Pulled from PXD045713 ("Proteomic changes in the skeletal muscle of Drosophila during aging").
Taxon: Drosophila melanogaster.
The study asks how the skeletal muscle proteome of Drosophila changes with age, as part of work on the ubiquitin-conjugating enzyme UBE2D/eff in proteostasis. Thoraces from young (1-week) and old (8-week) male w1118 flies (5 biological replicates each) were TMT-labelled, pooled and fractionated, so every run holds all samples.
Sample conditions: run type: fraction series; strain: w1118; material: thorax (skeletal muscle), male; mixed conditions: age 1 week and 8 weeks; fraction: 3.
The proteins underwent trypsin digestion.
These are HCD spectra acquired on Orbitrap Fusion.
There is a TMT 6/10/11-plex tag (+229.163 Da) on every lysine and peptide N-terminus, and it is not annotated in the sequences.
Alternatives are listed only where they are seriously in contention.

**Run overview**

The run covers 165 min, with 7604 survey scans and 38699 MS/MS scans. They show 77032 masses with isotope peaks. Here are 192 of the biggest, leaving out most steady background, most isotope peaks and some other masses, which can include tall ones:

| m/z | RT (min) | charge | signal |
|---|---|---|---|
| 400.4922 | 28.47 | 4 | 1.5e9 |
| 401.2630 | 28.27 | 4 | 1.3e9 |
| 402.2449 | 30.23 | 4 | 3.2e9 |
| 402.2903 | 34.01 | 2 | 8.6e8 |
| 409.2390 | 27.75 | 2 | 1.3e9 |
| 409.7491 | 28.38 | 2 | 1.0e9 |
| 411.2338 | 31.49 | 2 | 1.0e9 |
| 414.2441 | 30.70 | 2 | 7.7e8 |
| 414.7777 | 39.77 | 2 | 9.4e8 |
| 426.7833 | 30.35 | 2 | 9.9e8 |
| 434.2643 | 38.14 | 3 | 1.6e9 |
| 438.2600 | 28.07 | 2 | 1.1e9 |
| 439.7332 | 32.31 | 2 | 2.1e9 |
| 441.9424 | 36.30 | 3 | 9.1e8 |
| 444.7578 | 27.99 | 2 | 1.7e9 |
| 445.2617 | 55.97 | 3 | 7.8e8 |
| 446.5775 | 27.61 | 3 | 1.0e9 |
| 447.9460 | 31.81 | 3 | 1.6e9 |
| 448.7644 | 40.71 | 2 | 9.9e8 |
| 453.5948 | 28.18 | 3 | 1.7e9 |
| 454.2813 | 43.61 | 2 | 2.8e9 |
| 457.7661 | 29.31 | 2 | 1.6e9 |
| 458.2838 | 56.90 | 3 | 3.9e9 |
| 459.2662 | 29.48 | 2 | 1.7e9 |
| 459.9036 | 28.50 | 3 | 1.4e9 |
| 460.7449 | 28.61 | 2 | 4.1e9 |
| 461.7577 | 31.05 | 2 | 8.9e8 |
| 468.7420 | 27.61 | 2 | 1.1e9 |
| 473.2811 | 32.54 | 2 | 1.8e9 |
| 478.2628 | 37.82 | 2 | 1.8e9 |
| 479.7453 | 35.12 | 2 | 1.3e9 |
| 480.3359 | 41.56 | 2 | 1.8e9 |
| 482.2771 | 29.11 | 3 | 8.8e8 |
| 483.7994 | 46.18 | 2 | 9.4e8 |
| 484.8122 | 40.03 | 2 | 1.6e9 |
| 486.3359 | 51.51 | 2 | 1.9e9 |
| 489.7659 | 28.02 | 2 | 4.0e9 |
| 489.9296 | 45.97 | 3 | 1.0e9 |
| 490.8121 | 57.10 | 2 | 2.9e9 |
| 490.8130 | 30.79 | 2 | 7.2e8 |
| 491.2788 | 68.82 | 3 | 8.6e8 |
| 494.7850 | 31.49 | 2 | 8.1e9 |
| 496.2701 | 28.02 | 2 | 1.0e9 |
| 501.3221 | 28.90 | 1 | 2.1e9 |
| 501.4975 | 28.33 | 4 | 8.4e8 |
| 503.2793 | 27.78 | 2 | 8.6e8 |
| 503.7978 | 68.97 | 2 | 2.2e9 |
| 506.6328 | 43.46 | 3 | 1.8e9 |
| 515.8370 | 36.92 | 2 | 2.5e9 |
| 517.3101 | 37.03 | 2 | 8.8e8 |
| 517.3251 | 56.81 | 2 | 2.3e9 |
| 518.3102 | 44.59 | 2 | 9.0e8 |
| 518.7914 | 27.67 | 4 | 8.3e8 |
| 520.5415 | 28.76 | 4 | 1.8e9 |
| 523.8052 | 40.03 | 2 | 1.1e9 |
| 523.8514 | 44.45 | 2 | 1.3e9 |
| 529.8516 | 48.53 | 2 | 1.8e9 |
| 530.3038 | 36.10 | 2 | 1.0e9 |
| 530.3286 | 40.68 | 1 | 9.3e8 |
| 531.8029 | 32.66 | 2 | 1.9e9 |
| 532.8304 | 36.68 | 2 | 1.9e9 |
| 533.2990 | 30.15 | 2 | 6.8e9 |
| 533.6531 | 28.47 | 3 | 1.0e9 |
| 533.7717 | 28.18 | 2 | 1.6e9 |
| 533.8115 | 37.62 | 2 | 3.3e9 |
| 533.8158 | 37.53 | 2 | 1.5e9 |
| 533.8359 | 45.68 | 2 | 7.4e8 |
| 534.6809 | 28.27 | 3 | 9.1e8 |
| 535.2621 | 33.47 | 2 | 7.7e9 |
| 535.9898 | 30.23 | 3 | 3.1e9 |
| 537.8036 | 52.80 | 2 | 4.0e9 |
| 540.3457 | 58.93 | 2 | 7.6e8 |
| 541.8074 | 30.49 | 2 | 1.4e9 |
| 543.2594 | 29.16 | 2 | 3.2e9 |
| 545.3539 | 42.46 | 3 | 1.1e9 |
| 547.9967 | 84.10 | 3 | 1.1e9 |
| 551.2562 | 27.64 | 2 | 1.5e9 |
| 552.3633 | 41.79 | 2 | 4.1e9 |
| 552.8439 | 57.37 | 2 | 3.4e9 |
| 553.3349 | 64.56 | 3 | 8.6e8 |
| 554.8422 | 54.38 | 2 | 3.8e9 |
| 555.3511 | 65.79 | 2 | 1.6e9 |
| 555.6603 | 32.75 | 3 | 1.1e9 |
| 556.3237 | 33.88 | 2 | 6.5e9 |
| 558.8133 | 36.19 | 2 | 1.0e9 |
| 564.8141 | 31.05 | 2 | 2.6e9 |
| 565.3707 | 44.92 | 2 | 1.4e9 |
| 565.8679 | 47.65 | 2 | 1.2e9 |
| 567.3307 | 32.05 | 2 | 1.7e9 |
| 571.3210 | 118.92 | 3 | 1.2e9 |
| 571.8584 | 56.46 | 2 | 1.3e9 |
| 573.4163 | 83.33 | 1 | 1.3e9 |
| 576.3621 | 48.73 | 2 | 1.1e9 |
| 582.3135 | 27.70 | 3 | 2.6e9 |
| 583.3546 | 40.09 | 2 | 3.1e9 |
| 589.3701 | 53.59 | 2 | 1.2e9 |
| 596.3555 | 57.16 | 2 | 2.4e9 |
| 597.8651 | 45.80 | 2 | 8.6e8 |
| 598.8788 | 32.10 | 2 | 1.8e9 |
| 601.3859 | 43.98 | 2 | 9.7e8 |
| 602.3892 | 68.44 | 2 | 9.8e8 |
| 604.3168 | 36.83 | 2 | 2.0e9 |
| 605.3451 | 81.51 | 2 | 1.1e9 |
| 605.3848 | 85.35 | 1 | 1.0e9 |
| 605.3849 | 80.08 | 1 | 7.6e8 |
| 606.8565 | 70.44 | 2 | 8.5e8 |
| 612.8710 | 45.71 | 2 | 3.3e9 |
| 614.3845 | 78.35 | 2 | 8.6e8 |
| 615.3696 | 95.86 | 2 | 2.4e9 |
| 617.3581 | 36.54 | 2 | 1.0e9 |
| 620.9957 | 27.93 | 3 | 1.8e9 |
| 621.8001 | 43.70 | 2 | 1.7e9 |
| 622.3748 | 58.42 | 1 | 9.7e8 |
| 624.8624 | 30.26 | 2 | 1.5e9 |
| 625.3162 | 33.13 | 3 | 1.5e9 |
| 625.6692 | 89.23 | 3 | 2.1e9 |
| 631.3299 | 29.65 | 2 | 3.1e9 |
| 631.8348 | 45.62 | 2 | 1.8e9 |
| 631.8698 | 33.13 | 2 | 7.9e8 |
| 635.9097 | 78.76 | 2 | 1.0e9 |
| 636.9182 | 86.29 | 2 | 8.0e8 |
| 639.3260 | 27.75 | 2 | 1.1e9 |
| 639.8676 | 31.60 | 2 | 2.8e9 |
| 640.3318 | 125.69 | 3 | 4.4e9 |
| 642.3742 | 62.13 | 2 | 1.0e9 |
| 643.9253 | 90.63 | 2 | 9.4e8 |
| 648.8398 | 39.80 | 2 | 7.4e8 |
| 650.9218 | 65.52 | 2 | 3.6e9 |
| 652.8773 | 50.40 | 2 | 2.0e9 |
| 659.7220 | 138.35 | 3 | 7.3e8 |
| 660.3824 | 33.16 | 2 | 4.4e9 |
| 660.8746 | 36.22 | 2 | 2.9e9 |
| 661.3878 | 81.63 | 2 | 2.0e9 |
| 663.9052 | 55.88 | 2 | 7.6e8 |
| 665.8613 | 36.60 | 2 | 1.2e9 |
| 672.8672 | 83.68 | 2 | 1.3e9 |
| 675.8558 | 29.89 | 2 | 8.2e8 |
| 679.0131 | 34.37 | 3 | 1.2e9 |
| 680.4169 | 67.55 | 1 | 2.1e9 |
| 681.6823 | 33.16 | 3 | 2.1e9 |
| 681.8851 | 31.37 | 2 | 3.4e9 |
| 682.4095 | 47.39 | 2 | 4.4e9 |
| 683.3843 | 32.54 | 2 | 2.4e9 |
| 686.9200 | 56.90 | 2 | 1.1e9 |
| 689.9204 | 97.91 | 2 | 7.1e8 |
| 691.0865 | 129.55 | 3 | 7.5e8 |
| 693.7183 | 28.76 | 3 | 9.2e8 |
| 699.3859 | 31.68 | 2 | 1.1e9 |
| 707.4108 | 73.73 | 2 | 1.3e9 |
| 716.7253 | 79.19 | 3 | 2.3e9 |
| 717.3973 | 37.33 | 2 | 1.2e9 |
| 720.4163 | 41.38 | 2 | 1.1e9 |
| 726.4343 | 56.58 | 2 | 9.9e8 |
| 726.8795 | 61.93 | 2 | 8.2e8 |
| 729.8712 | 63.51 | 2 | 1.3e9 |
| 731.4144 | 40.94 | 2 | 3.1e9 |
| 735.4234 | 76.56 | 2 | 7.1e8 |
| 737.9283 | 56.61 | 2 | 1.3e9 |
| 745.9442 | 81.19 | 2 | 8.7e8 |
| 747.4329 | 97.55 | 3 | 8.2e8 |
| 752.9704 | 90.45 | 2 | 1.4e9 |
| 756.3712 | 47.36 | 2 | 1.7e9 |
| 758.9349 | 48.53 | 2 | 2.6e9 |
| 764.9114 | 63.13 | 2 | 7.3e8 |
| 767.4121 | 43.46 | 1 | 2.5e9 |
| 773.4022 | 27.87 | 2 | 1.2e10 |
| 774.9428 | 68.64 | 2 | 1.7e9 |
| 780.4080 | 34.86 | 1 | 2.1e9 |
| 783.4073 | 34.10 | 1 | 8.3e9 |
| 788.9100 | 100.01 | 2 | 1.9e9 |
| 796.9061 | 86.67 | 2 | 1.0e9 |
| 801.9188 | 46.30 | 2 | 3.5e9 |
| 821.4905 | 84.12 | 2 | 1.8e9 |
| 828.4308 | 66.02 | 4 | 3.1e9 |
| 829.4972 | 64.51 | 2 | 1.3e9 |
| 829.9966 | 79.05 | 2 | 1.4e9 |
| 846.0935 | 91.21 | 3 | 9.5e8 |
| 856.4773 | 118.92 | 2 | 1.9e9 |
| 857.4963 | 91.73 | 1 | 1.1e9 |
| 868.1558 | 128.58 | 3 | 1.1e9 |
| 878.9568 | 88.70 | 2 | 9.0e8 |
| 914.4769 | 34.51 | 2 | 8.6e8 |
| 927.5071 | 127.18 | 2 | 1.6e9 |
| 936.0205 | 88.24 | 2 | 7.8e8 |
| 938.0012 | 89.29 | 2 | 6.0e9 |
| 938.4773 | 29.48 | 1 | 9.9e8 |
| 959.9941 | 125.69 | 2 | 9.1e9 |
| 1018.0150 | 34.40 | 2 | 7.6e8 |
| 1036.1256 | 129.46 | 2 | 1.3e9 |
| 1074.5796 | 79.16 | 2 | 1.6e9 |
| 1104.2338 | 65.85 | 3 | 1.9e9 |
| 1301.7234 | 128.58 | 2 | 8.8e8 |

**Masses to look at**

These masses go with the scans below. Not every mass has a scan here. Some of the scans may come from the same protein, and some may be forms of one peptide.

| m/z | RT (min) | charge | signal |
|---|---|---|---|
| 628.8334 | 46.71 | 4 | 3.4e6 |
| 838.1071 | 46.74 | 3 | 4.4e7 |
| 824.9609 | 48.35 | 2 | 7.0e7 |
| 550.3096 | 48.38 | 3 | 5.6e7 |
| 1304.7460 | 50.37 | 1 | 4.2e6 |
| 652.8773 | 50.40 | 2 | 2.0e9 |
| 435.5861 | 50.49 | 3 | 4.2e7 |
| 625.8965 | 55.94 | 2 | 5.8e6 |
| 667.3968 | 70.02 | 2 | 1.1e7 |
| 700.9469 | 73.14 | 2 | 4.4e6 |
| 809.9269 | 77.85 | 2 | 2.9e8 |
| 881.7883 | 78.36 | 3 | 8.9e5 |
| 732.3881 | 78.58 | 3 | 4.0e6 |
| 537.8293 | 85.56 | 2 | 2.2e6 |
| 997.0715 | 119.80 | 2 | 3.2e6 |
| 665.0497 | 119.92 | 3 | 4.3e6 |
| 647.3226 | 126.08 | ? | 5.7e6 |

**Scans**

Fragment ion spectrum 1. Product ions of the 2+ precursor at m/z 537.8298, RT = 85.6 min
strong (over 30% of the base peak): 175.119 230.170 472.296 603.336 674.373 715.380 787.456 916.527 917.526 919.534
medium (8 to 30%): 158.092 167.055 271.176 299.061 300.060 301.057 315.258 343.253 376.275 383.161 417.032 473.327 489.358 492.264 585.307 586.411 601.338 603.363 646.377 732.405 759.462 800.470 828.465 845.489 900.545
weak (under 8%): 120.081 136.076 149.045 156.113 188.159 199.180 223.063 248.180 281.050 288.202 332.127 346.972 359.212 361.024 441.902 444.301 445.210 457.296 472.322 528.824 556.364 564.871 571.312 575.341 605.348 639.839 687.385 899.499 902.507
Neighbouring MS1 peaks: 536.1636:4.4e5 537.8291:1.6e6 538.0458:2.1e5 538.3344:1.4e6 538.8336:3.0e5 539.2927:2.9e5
Interpretation: IEMALLR
Probability: 98%
From: Patronin (Patronin, A1ZAU8)
Peaks accounted for: 158.092: y1-NH3, 175.119: y1, 230.170: whole tag, 271.176: y2-NH3, 288.202: y2, 315.258: a1, 332.127: int EMA, 343.253: b1, 444.301: a2, 445.210: int EMAL, 472.296: b2, 472.322: y4, 528.824: parent-H2O^2, 575.341: a3, 603.336: b3, 603.363: y5, 646.377: a4, 674.373: b4, 715.380: y6-NH3, 732.405: y6, 759.462: a5, 787.456: b5, 900.545: b6

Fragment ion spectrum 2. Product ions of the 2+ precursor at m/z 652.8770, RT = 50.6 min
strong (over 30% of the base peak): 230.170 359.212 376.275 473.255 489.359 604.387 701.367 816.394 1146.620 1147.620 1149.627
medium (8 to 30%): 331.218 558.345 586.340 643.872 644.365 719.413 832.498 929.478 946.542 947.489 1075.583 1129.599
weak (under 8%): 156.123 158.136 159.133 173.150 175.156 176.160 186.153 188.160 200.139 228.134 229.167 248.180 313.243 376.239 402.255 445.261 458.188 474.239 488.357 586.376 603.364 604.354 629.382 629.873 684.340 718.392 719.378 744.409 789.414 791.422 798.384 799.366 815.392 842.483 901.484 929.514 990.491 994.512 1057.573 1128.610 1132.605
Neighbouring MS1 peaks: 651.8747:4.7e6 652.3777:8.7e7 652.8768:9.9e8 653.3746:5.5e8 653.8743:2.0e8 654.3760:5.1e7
Interpretation: ENLDDLK
Probability: 99%
From: Sodium/potassium-transporting ATPase subunit alpha (Atpalpha, P13607)
Peaks accounted for: 200.139: int NL-CO, 228.134: int NL, 230.170: whole tag, 331.218: a1, 359.212: b1, 376.275: y1, 445.261: a2, 458.188: int NLDD, 473.255: b2, 489.359: y2, 558.345: a3, 586.340: b3, 586.376: y3-H2O, 604.387: y3, 643.872: parent-H2O^2, 644.365: parent-NH3^2, 684.340: b4-NH3, 701.367: b4, 719.413: y4, 798.384: b5-H2O, 799.366: b5-NH3, 816.394: b5, 832.498: y5, 901.484: a6, 929.478: b6, 929.514: y6-NH3, 946.542: y6

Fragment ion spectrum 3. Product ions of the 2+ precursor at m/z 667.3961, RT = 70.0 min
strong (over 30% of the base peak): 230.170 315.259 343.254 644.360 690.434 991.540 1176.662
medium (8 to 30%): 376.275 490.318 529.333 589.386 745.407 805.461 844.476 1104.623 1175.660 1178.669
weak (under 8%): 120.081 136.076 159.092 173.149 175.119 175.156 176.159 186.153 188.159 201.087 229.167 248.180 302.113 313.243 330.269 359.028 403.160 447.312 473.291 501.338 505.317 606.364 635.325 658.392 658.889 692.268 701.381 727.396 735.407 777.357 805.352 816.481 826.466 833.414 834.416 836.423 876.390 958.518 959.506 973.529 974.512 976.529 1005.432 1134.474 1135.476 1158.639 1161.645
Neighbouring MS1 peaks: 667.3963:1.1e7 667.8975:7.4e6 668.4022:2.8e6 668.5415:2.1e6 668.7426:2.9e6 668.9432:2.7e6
Interpretation: IWDTVNK
Probability: 99%
From: Actin-interacting protein 1 (flr, Q9VU68)
Peaks accounted for: 159.092: imm. W, 230.170: whole tag, 302.113: int WD, 315.259: a1, 343.254: b1, 376.275: y1, 403.160: int WDT, 473.291: y2-NH3, 490.318: y2, 501.338: a2, 529.333: b2, 589.386: y3, 644.360: b3, 658.392: parent-H2O^2, 658.889: parent-NH3^2, 690.434: y4, 727.396: b4-H2O, 745.407: b4, 805.461: y5, 816.481: a5, 826.466: b5-H2O, 844.476: b5, 958.518: b6, 973.529: y6-H2O, 974.512: y6-NH3, 991.540: y6

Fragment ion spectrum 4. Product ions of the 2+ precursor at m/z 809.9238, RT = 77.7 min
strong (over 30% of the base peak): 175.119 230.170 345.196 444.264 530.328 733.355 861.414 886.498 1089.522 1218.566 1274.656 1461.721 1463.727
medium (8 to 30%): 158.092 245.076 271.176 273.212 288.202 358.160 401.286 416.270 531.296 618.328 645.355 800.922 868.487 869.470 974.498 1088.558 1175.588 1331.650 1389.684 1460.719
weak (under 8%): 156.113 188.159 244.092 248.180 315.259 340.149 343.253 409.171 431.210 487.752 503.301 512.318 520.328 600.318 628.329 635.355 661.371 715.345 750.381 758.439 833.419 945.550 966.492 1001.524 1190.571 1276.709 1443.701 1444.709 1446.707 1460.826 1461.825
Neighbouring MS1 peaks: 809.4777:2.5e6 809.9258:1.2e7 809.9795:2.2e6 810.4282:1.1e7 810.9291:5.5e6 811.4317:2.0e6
Interpretation: DVSSDQLDEILR
Probability: 99%
From: Sodium/potassium-transporting ATPase subunit alpha (Atpalpha, P13607)
Peaks accounted for: 158.092: y1-NH3, 175.119: y1, 230.170: whole tag, 244.092: int DQ, 245.076: int DE, 271.176: y2-NH3, 288.202: y2, 340.149: int LDE-H2O, 345.196: b1, 358.160: int LDE, 401.286: y3, 416.270: a2, 444.264: b2, 503.301: a3, 512.318: y4-H2O, 530.328: y4, 531.296: b3, 600.318: b4-H2O, 618.328: b4, 628.329: y5-NH3, 645.355: y5, 715.345: b5-H2O, 733.355: b5, 758.439: y6, 800.922: parent-H2O^2, 833.419: a6, 861.414: b6, 868.487: y7-H2O, 869.470: y7-NH3, 886.498: y7, 974.498: b7, 1001.524: y8, 1088.558: y9, 1089.522: b8, 1175.588: y10, 1190.571: a9, 1218.566: b9, 1274.656: y11, 1331.650: b10

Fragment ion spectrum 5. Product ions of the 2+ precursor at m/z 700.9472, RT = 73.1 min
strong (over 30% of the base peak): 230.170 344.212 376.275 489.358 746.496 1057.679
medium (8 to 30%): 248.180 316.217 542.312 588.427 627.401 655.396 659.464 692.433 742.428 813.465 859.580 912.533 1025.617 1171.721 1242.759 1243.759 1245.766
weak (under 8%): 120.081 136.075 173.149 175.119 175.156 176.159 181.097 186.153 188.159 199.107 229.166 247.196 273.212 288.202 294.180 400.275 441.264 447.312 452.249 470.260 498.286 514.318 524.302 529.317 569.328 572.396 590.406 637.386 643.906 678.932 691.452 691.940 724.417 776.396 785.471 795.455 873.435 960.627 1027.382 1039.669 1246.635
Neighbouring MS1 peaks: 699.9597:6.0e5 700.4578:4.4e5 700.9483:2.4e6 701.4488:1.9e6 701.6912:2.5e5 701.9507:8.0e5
Interpretation: NPTISAVLK
Probability: 99%
From: Cation-transporting ATPase (anne, A8DZ26)
Peaks accounted for: 181.097: int PT-H2O, 199.107: int PT, 230.170: whole tag, 316.217: a1, 344.212: b1, 376.275: y1, 441.264: b2, 470.260: int PTISA, 489.358: y2, 514.318: a3, 524.302: b3-H2O, 542.312: b3, 569.328: int PTISAV, 588.427: y3, 627.401: a4, 637.386: b4-H2O, 655.396: b4, 659.464: y4, 691.940: parent-H2O^2, 692.433: parent-NH3^2, 724.417: b5-H2O, 742.428: b5, 746.496: y5, 785.471: a6, 795.455: b6-H2O, 813.465: b6, 859.580: y6, 912.533: b7, 960.627: y7, 1025.617: b8, 1039.669: y8-H2O, 1057.679: y8

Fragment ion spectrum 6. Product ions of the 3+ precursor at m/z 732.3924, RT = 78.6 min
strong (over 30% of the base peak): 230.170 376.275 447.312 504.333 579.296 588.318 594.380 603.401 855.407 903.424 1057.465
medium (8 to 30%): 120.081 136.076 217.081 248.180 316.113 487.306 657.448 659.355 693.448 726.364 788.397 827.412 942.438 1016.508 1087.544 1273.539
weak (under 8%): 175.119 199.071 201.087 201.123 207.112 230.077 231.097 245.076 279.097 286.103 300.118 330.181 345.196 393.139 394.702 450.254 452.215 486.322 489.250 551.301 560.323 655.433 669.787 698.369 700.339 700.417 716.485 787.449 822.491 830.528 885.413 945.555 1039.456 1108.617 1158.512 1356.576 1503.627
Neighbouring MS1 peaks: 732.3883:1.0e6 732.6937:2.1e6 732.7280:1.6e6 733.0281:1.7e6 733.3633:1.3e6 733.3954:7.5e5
Interpretation: DSGVAEDIAYDNIVQK
Probability: 99%
From: Mangetout, isoform G (mtt, A0A0B4KF15)
Peaks accounted for: 136.076: imm. Y, 201.087: int AE, 217.081: int ED-CO, 230.077: int DN, 230.170: whole tag, 245.076: int ED, 279.097: int YD, 316.113: int AED, 345.196: b1, 376.275: y1, 393.139: int YDN, 486.322: y2-H2O, 487.306: y2-NH3, 489.250: b3, 504.333: y2, 560.323: a4, 588.318: b4, 603.401: y3, 659.355: b5, 716.485: y4, 788.397: b6, 830.528: y5, 885.413: b7-H2O, 903.424: b7, 945.555: y6, 1016.508: b8, 1087.544: b9, 1108.617: y7

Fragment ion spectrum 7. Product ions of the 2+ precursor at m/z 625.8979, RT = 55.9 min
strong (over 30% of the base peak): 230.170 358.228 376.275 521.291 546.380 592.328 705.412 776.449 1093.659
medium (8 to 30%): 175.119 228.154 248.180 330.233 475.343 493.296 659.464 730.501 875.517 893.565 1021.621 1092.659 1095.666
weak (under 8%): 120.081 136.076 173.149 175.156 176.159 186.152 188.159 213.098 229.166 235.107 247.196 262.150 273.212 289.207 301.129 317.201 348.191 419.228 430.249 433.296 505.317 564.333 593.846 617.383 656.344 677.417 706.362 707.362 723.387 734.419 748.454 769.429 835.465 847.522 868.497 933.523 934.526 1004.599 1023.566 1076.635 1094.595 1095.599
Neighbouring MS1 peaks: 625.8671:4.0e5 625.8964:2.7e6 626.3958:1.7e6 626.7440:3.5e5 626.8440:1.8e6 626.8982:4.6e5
Interpretation: QYALAVK
Probability: 95%
From: Coiled-coil domain-containing protein 93 (fidipidine, A1ZAC7)
Peaks accounted for: 136.076: imm. Y, 230.170: whole tag, 235.107: int YA, 330.233: y4^2, 348.191: int YAL, 358.228: b1, 376.275: y1, 419.228: int YALA, 475.343: y2, 493.296: a2, 521.291: b2, 546.380: y3, 564.333: a3, 592.328: b3, 617.383: parent-NH3^2, 659.464: y4, 677.417: a4, 705.412: b4, 730.501: y5, 748.454: a5, 776.449: b5, 847.522: a6, 875.517: b6, 893.565: y6

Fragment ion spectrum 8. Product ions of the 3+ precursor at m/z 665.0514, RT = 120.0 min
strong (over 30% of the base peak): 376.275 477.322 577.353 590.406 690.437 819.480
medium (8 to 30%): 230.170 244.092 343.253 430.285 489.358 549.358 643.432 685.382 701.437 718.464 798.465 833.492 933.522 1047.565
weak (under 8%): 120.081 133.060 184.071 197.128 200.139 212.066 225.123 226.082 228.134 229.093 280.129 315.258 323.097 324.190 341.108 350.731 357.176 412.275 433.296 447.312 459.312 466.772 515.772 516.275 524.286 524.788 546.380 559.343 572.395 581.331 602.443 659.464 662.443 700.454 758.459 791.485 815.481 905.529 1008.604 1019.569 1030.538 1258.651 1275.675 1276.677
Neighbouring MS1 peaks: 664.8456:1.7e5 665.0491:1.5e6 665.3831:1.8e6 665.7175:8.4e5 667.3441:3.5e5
Interpretation: ISFLENNLDQLTK
Probability: 99%
From: Kinesin heavy chain (Khc, P17210)
Peaks accounted for: 120.081: imm. F, 200.139: int NL-CO, 226.082: int EN-H2O, 228.134: int NL, 229.093: int NN, 230.170: whole tag, 244.092: int EN, 315.258: a1, 343.253: b1, 350.731: y4-H2O^2, 357.176: int LEN, 376.275: y1, 412.275: b2-H2O, 430.285: b2, 459.312: y2-H2O, 477.322: y2, 549.358: a3, 559.343: b3-H2O, 572.395: y3-H2O, 577.353: b3, 590.406: y3, 662.443: a4, 690.437: b4, 700.454: y4-H2O, 701.437: y4-NH3, 718.464: y4, 791.485: a5, 815.481: y5-H2O, 819.480: b5, 833.492: y5, 905.529: a6, 933.522: b6, 1019.569: a7, 1030.538: b7-NH3, 1047.565: b7, 1258.651: b9-NH3, 1275.675: b9

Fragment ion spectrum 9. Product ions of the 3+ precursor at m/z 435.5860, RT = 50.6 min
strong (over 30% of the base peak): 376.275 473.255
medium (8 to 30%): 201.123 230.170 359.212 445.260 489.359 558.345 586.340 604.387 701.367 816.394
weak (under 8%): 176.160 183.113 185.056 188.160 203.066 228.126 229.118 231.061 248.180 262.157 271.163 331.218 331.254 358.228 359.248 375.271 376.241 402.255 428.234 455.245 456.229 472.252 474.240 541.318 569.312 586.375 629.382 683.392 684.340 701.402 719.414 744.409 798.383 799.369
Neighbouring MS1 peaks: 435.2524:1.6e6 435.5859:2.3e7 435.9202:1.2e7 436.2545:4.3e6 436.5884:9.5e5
The same neutral mass as scan 2, in a different charge state and at about the same time. Recurring here: that scan's b2, b3, b4, b5, y1, y2, y3 and y4.
Interpretation: ENLDDLK
Probability: 99%
From: Sodium/potassium-transporting ATPase subunit alpha (Atpalpha, P13607)
Peaks accounted for: 201.123: int LD-CO, 203.066: int DD-CO, 229.118: int LD, 230.170: whole tag, 231.061: int DD, 331.218: a1, 359.212: b1, 359.248: y1-NH3, 376.275: y1, 445.260: a2, 455.245: b2-H2O, 456.229: b2-NH3, 473.255: b2, 489.359: y2, 558.345: a3, 569.312: b3-NH3, 586.340: b3, 586.375: y3-H2O, 604.387: y3, 684.340: b4-NH3, 701.367: b4, 701.402: y4-H2O, 719.414: y4, 798.383: b5-H2O, 799.369: b5-NH3, 816.394: b5

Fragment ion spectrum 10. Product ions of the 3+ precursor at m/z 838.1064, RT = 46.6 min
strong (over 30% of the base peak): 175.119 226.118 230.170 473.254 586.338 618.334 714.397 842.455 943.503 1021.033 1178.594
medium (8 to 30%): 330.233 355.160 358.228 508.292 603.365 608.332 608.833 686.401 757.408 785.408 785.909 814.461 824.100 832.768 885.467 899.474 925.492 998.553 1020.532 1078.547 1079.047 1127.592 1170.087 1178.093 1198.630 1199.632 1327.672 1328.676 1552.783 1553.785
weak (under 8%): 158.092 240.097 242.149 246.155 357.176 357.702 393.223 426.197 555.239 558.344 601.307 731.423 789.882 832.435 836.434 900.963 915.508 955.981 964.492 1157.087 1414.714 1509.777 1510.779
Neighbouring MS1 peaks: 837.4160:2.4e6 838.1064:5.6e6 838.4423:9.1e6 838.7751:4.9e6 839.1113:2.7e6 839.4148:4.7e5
Interpretation: QDLQQTPQEAELQRPQFAR
Probability: 99%
From: Uncharacterized protein, isoform G (Dmel\CG44085, A8DYZ9)
Peaks accounted for: 158.092: y1-NH3, 175.119: y1, 226.118: int PQ, 230.170: whole tag, 242.149: int LQ, 246.155: y2, 330.233: a1, 355.160: int PQE, 357.176: int DLQ, 358.228: b1, 393.223: y3, 426.197: int PQEA, 473.254: b2, 508.292: y8^2, 555.239: int PQEAE, 558.344: a3, 586.338: b3, 601.307: y5-NH3, 608.332: y10^2, 608.833: y10^2 isotope, 618.334: y5, 686.401: a4, 714.397: b4, 757.408: y6-NH3, 785.408: y13^2, 785.909: y13^2 isotope, 814.461: a5, 832.435: parent-NH3^3, 832.768: parent-NH3^3 isotope, 842.455: b5, 885.467: y7-NH3, 915.508: a6, 925.492: b6-H2O, 943.503: b6, 998.553: y8-NH3, 1020.532: y17^2, 1021.033: y17^2 isotope, 1127.592: y9-NH3, 1198.630: y10-NH3, 1199.632: y10-NH3 isotope, 1327.672: y11-NH3, 1328.676: y11-NH3 isotope, 1552.783: y13-NH3, 1553.785: y13-NH3 isotope

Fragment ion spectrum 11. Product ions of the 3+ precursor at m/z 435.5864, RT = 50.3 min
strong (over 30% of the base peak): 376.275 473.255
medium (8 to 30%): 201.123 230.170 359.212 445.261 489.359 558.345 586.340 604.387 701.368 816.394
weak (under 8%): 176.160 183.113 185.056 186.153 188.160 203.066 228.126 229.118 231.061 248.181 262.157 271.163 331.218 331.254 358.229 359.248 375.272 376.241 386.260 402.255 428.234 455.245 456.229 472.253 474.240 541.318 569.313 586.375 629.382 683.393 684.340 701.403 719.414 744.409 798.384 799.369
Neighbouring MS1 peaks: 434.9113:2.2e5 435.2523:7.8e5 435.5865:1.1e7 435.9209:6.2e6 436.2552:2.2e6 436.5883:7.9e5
Same precursor as scan 9 and at about the same time. Shared peaks include scan 9's b2, b3, b4, b5, y1, y2, y3 and y4.
Interpretation: ENLDDLK
Probability: 99%
From: Sodium/potassium-transporting ATPase subunit alpha (Atpalpha, P13607)
Peaks accounted for: 201.123: int LD-CO, 203.066: int DD-CO, 229.118: int LD, 230.170: whole tag, 231.061: int DD, 331.218: a1, 359.212: b1, 359.248: y1-NH3, 376.275: y1, 445.261: a2, 455.245: b2-H2O, 456.229: b2-NH3, 473.255: b2, 489.359: y2, 558.345: a3, 569.313: b3-NH3, 586.340: b3, 586.375: y3-H2O, 604.387: y3, 684.340: b4-NH3, 701.368: b4, 701.403: y4-H2O, 719.414: y4, 798.384: b5-H2O, 799.369: b5-NH3, 816.394: b5

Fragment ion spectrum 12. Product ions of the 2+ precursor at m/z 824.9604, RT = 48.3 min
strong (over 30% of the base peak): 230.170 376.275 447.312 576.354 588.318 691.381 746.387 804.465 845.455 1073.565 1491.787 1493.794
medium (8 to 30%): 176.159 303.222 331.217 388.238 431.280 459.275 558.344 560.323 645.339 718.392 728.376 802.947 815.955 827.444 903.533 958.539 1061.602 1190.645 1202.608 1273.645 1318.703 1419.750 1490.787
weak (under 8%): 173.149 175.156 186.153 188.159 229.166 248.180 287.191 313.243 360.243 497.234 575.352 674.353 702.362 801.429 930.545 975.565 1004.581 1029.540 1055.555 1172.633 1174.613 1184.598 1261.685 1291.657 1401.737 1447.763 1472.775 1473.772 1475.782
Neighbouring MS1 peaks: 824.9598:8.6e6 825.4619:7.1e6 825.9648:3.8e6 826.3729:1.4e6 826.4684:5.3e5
Interpretation: TGAEGTVLDEAK
Probability: 99%
From: Kinesin heavy chain (Khc, P17210)
Peaks accounted for: 230.170: whole tag, 303.222: a1, 331.217: b1, 360.243: a2, 376.275: y1, 388.238: b2, 431.280: a3, 447.312: y2, 459.275: b3, 558.344: y3-H2O, 560.323: a4, 576.354: y3, 588.318: b4, 645.339: b5, 674.353: y4-NH3, 691.381: y4, 718.392: a6, 728.376: b6-H2O, 746.387: b6, 804.465: y5, 815.955: parent-H2O^2, 827.444: b7-H2O, 845.455: b7, 903.533: y6, 930.545: a8, 958.539: b8, 1004.581: y7, 1055.555: b9-H2O, 1061.602: y8, 1073.565: b9, 1172.633: y9-H2O, 1174.613: a10, 1184.598: b10-H2O, 1190.645: y9, 1202.608: b10, 1261.685: y10, 1273.645: b11, 1318.703: y11

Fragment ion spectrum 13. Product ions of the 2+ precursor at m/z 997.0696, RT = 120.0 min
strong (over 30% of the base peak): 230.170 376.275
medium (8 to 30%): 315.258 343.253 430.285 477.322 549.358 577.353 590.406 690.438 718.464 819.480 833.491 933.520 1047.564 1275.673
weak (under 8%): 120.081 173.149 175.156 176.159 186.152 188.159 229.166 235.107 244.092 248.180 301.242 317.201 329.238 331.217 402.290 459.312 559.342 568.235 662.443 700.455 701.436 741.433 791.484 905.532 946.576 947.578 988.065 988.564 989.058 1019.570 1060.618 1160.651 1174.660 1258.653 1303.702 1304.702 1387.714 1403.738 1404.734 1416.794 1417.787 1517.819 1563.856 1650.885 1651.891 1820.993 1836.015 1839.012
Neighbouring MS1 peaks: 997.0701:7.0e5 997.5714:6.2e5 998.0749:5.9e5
Same neutral mass as scan 8, at another charge and at about the same time. The peaks in common include that scan's b6, b7, b9, y1, y2, y3, y4 and y5.
Interpretation: ISFLENNLDQLTK
Probability: 99%
From: Kinesin heavy chain (Khc, P17210)
Peaks accounted for: 120.081: imm. F, 230.170: whole tag, 235.107: int SF, 244.092: int EN, 315.258: a1, 343.253: b1, 376.275: y1, 402.290: a2, 430.285: b2, 459.312: y2-H2O, 477.322: y2, 549.358: a3, 559.342: b3-H2O, 577.353: b3, 590.406: y3, 662.443: a4, 690.438: b4, 700.455: y4-H2O, 701.436: y4-NH3, 718.464: y4, 791.484: a5, 819.480: b5, 833.491: y5, 905.532: a6, 933.520: b6, 946.576: y6, 947.578: y6 isotope, 988.065: parent-H2O^2, 988.564: parent-NH3^2, 989.058: parent-NH3^2 isotope, 1019.570: a7, 1047.564: b7, 1060.618: y7, 1160.651: b8, 1174.660: y8, 1258.653: b9-NH3, 1275.673: b9, 1303.702: y9, 1304.702: y9 isotope, 1403.738: b10, 1404.734: b10 isotope, 1416.794: y10, 1563.856: y11, 1650.885: y12

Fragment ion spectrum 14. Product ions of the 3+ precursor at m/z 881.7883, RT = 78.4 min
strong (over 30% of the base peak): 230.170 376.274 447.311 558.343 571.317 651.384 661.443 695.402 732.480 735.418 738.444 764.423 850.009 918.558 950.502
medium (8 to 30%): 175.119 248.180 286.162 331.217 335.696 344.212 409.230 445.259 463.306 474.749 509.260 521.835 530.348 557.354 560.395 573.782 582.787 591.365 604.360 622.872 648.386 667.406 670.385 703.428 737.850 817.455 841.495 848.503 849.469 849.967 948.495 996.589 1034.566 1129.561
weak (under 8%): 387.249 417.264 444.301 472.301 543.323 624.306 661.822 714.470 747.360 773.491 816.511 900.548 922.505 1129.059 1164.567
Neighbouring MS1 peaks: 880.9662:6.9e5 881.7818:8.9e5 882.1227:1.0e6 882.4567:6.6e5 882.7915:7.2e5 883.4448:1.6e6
Interpretation: FGHVFMSETGTSVGEISGQSK
Probability: 99%
From: Actin-interacting protein 1 (flr, Q9VU68)
Peaks accounted for: 230.170: whole tag, 286.162: b3^2, 335.696: b4^2, 376.274: y1, 409.230: b5^2, 463.306: y2, 474.749: b6^2, 509.260: b7-H2O^2, 543.323: a3, 571.317: b3, 573.782: b8-H2O^2, 582.787: b8^2, 591.365: y3, 624.306: b9-H2O^2, 648.386: y4, 661.822: b10^2, 670.385: b4, 735.418: y5, 817.455: b5, 848.503: y6, 948.495: b6, 1034.566: y8, 1164.567: b8

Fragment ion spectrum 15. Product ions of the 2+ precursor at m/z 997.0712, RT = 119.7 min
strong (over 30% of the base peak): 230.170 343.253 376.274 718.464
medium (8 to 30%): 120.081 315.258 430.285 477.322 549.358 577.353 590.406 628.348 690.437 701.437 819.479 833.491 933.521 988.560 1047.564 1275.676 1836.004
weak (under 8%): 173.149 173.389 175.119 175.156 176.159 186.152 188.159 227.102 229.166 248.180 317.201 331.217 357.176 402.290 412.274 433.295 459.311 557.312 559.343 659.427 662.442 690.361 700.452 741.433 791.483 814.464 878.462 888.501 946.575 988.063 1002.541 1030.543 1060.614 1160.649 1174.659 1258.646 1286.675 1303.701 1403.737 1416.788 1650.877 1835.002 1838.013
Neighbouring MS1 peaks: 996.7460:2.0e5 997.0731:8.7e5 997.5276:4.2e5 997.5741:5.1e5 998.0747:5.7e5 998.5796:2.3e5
The same precursor as scan 13 and at about the same time. Recurring here: scan 13's y4, y5, y6, y7, y8, y9, y10 and y12.
Interpretation: ISFLENNLDQLTK
Probability: 99%
From: Kinesin heavy chain (Khc, P17210)
Peaks accounted for: 120.081: imm. F, 230.170: whole tag, 315.258: a1, 343.253: b1, 357.176: int LEN, 376.274: y1, 402.290: a2, 412.274: b2-H2O, 430.285: b2, 459.311: y2-H2O, 477.322: y2, 549.358: a3, 559.343: b3-H2O, 577.353: b3, 590.406: y3, 662.442: a4, 690.437: b4, 700.452: y4-H2O, 701.437: y4-NH3, 718.464: y4, 791.483: a5, 819.479: b5, 833.491: y5, 933.521: b6, 946.575: y6, 988.063: parent-H2O^2, 988.560: parent-NH3^2, 1030.543: b7-NH3, 1047.564: b7, 1060.614: y7, 1160.649: b8, 1174.659: y8, 1258.646: b9-NH3, 1275.676: b9, 1286.675: y9-NH3, 1303.701: y9, 1403.737: b10, 1416.788: y10, 1650.877: y12

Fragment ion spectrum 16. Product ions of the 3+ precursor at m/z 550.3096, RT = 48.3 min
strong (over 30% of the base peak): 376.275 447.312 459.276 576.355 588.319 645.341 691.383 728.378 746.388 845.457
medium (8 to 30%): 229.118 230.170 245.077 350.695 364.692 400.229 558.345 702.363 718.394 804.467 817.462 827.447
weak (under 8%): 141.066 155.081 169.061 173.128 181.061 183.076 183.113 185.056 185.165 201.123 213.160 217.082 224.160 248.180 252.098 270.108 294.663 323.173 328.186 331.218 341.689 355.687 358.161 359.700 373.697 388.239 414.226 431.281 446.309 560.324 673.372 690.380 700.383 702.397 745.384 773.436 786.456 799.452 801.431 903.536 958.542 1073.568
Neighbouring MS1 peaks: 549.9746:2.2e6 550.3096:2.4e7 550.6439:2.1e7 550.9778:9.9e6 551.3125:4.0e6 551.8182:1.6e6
Same neutral mass as scan 12, in a different charge state and at about the same time. Shared peaks include that scan's b8, b9, y1, y2, y3, y4, y5 and y6.
Interpretation: TGAEGTVLDEAK
Probability: 99%
From: Kinesin heavy chain (Khc, P17210)
Peaks accounted for: 173.128: int TV-CO, 183.113: int TV-H2O, 185.165: int VL-CO, 201.123: int TV, 213.160: int VL, 217.082: int DE-CO, 224.160: y2^2, 229.118: int LD, 230.170: whole tag, 245.077: int DE, 328.186: int VLD, 331.218: b1, 358.161: int LDE, 376.275: y1, 388.239: b2, 431.281: a3, 447.312: y2, 459.276: b3, 558.345: y3-H2O, 560.324: a4, 576.355: y3, 588.319: b4, 645.341: b5, 673.372: y4-H2O, 691.383: y4, 718.394: a6, 728.378: b6-H2O, 746.388: b6, 786.456: y5-H2O, 804.467: y5, 817.462: a7, 827.447: b7-H2O, 845.457: b7, 903.536: y6, 958.542: b8, 1073.568: b9

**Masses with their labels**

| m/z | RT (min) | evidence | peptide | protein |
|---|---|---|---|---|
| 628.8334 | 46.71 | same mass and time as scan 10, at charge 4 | QDLQQTPQEAELQRPQFAR | Uncharacterized protein, isoform G (A8DYZ9) |
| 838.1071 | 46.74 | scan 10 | QDLQQTPQEAELQRPQFAR | Uncharacterized protein, isoform G (A8DYZ9) |
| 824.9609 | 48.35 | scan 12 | TGAEGTVLDEAK | Khc |
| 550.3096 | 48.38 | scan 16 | TGAEGTVLDEAK | Khc |
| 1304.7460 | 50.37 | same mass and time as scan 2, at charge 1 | ENLDDLK | Atpalpha |
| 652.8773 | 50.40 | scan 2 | ENLDDLK | Atpalpha |
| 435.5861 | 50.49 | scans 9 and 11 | ENLDDLK | Atpalpha |
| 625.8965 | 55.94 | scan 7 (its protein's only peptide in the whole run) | QYALAVK | fidipidine (rests on one peptide) |
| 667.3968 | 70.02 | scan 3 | IWDTVNK | flr |
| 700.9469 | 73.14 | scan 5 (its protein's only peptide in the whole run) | NPTISAVLK | anne (rests on one peptide) |
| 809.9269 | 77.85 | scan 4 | DVSSDQLDEILR | Atpalpha |
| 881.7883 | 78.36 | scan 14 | FGHVFMSETGTSVGEISGQSK | flr |
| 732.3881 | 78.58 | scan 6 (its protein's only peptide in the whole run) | DSGVAEDIAYDNIVQK | mtt (rests on one peptide) |
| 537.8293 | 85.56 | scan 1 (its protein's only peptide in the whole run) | IEMALLR | Patronin (rests on one peptide) |
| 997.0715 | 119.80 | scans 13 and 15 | ISFLENNLDQLTK | Khc |
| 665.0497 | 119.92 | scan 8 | ISFLENNLDQLTK | Khc |
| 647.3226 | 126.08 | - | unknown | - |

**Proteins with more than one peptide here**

- Scans 2, 4, 9 and 11: 2 peptides of Sodium/potassium-transporting ATPase subunit alpha (Atpalpha, P13607). These scans cover residues 48-54 and 690-701 of its 1041 residues.
- Scans 3 and 14: 2 peptides of Actin-interacting protein 1 (flr, Q9VU68). These scans cover residues 90-96 and 133-153 of its 608 residues.
- Scans 8, 12, 13, 15 and 16: 2 peptides of Kinesin heavy chain (Khc, P17210). These scans cover residues 248-259 and 854-866 of its 975 residues.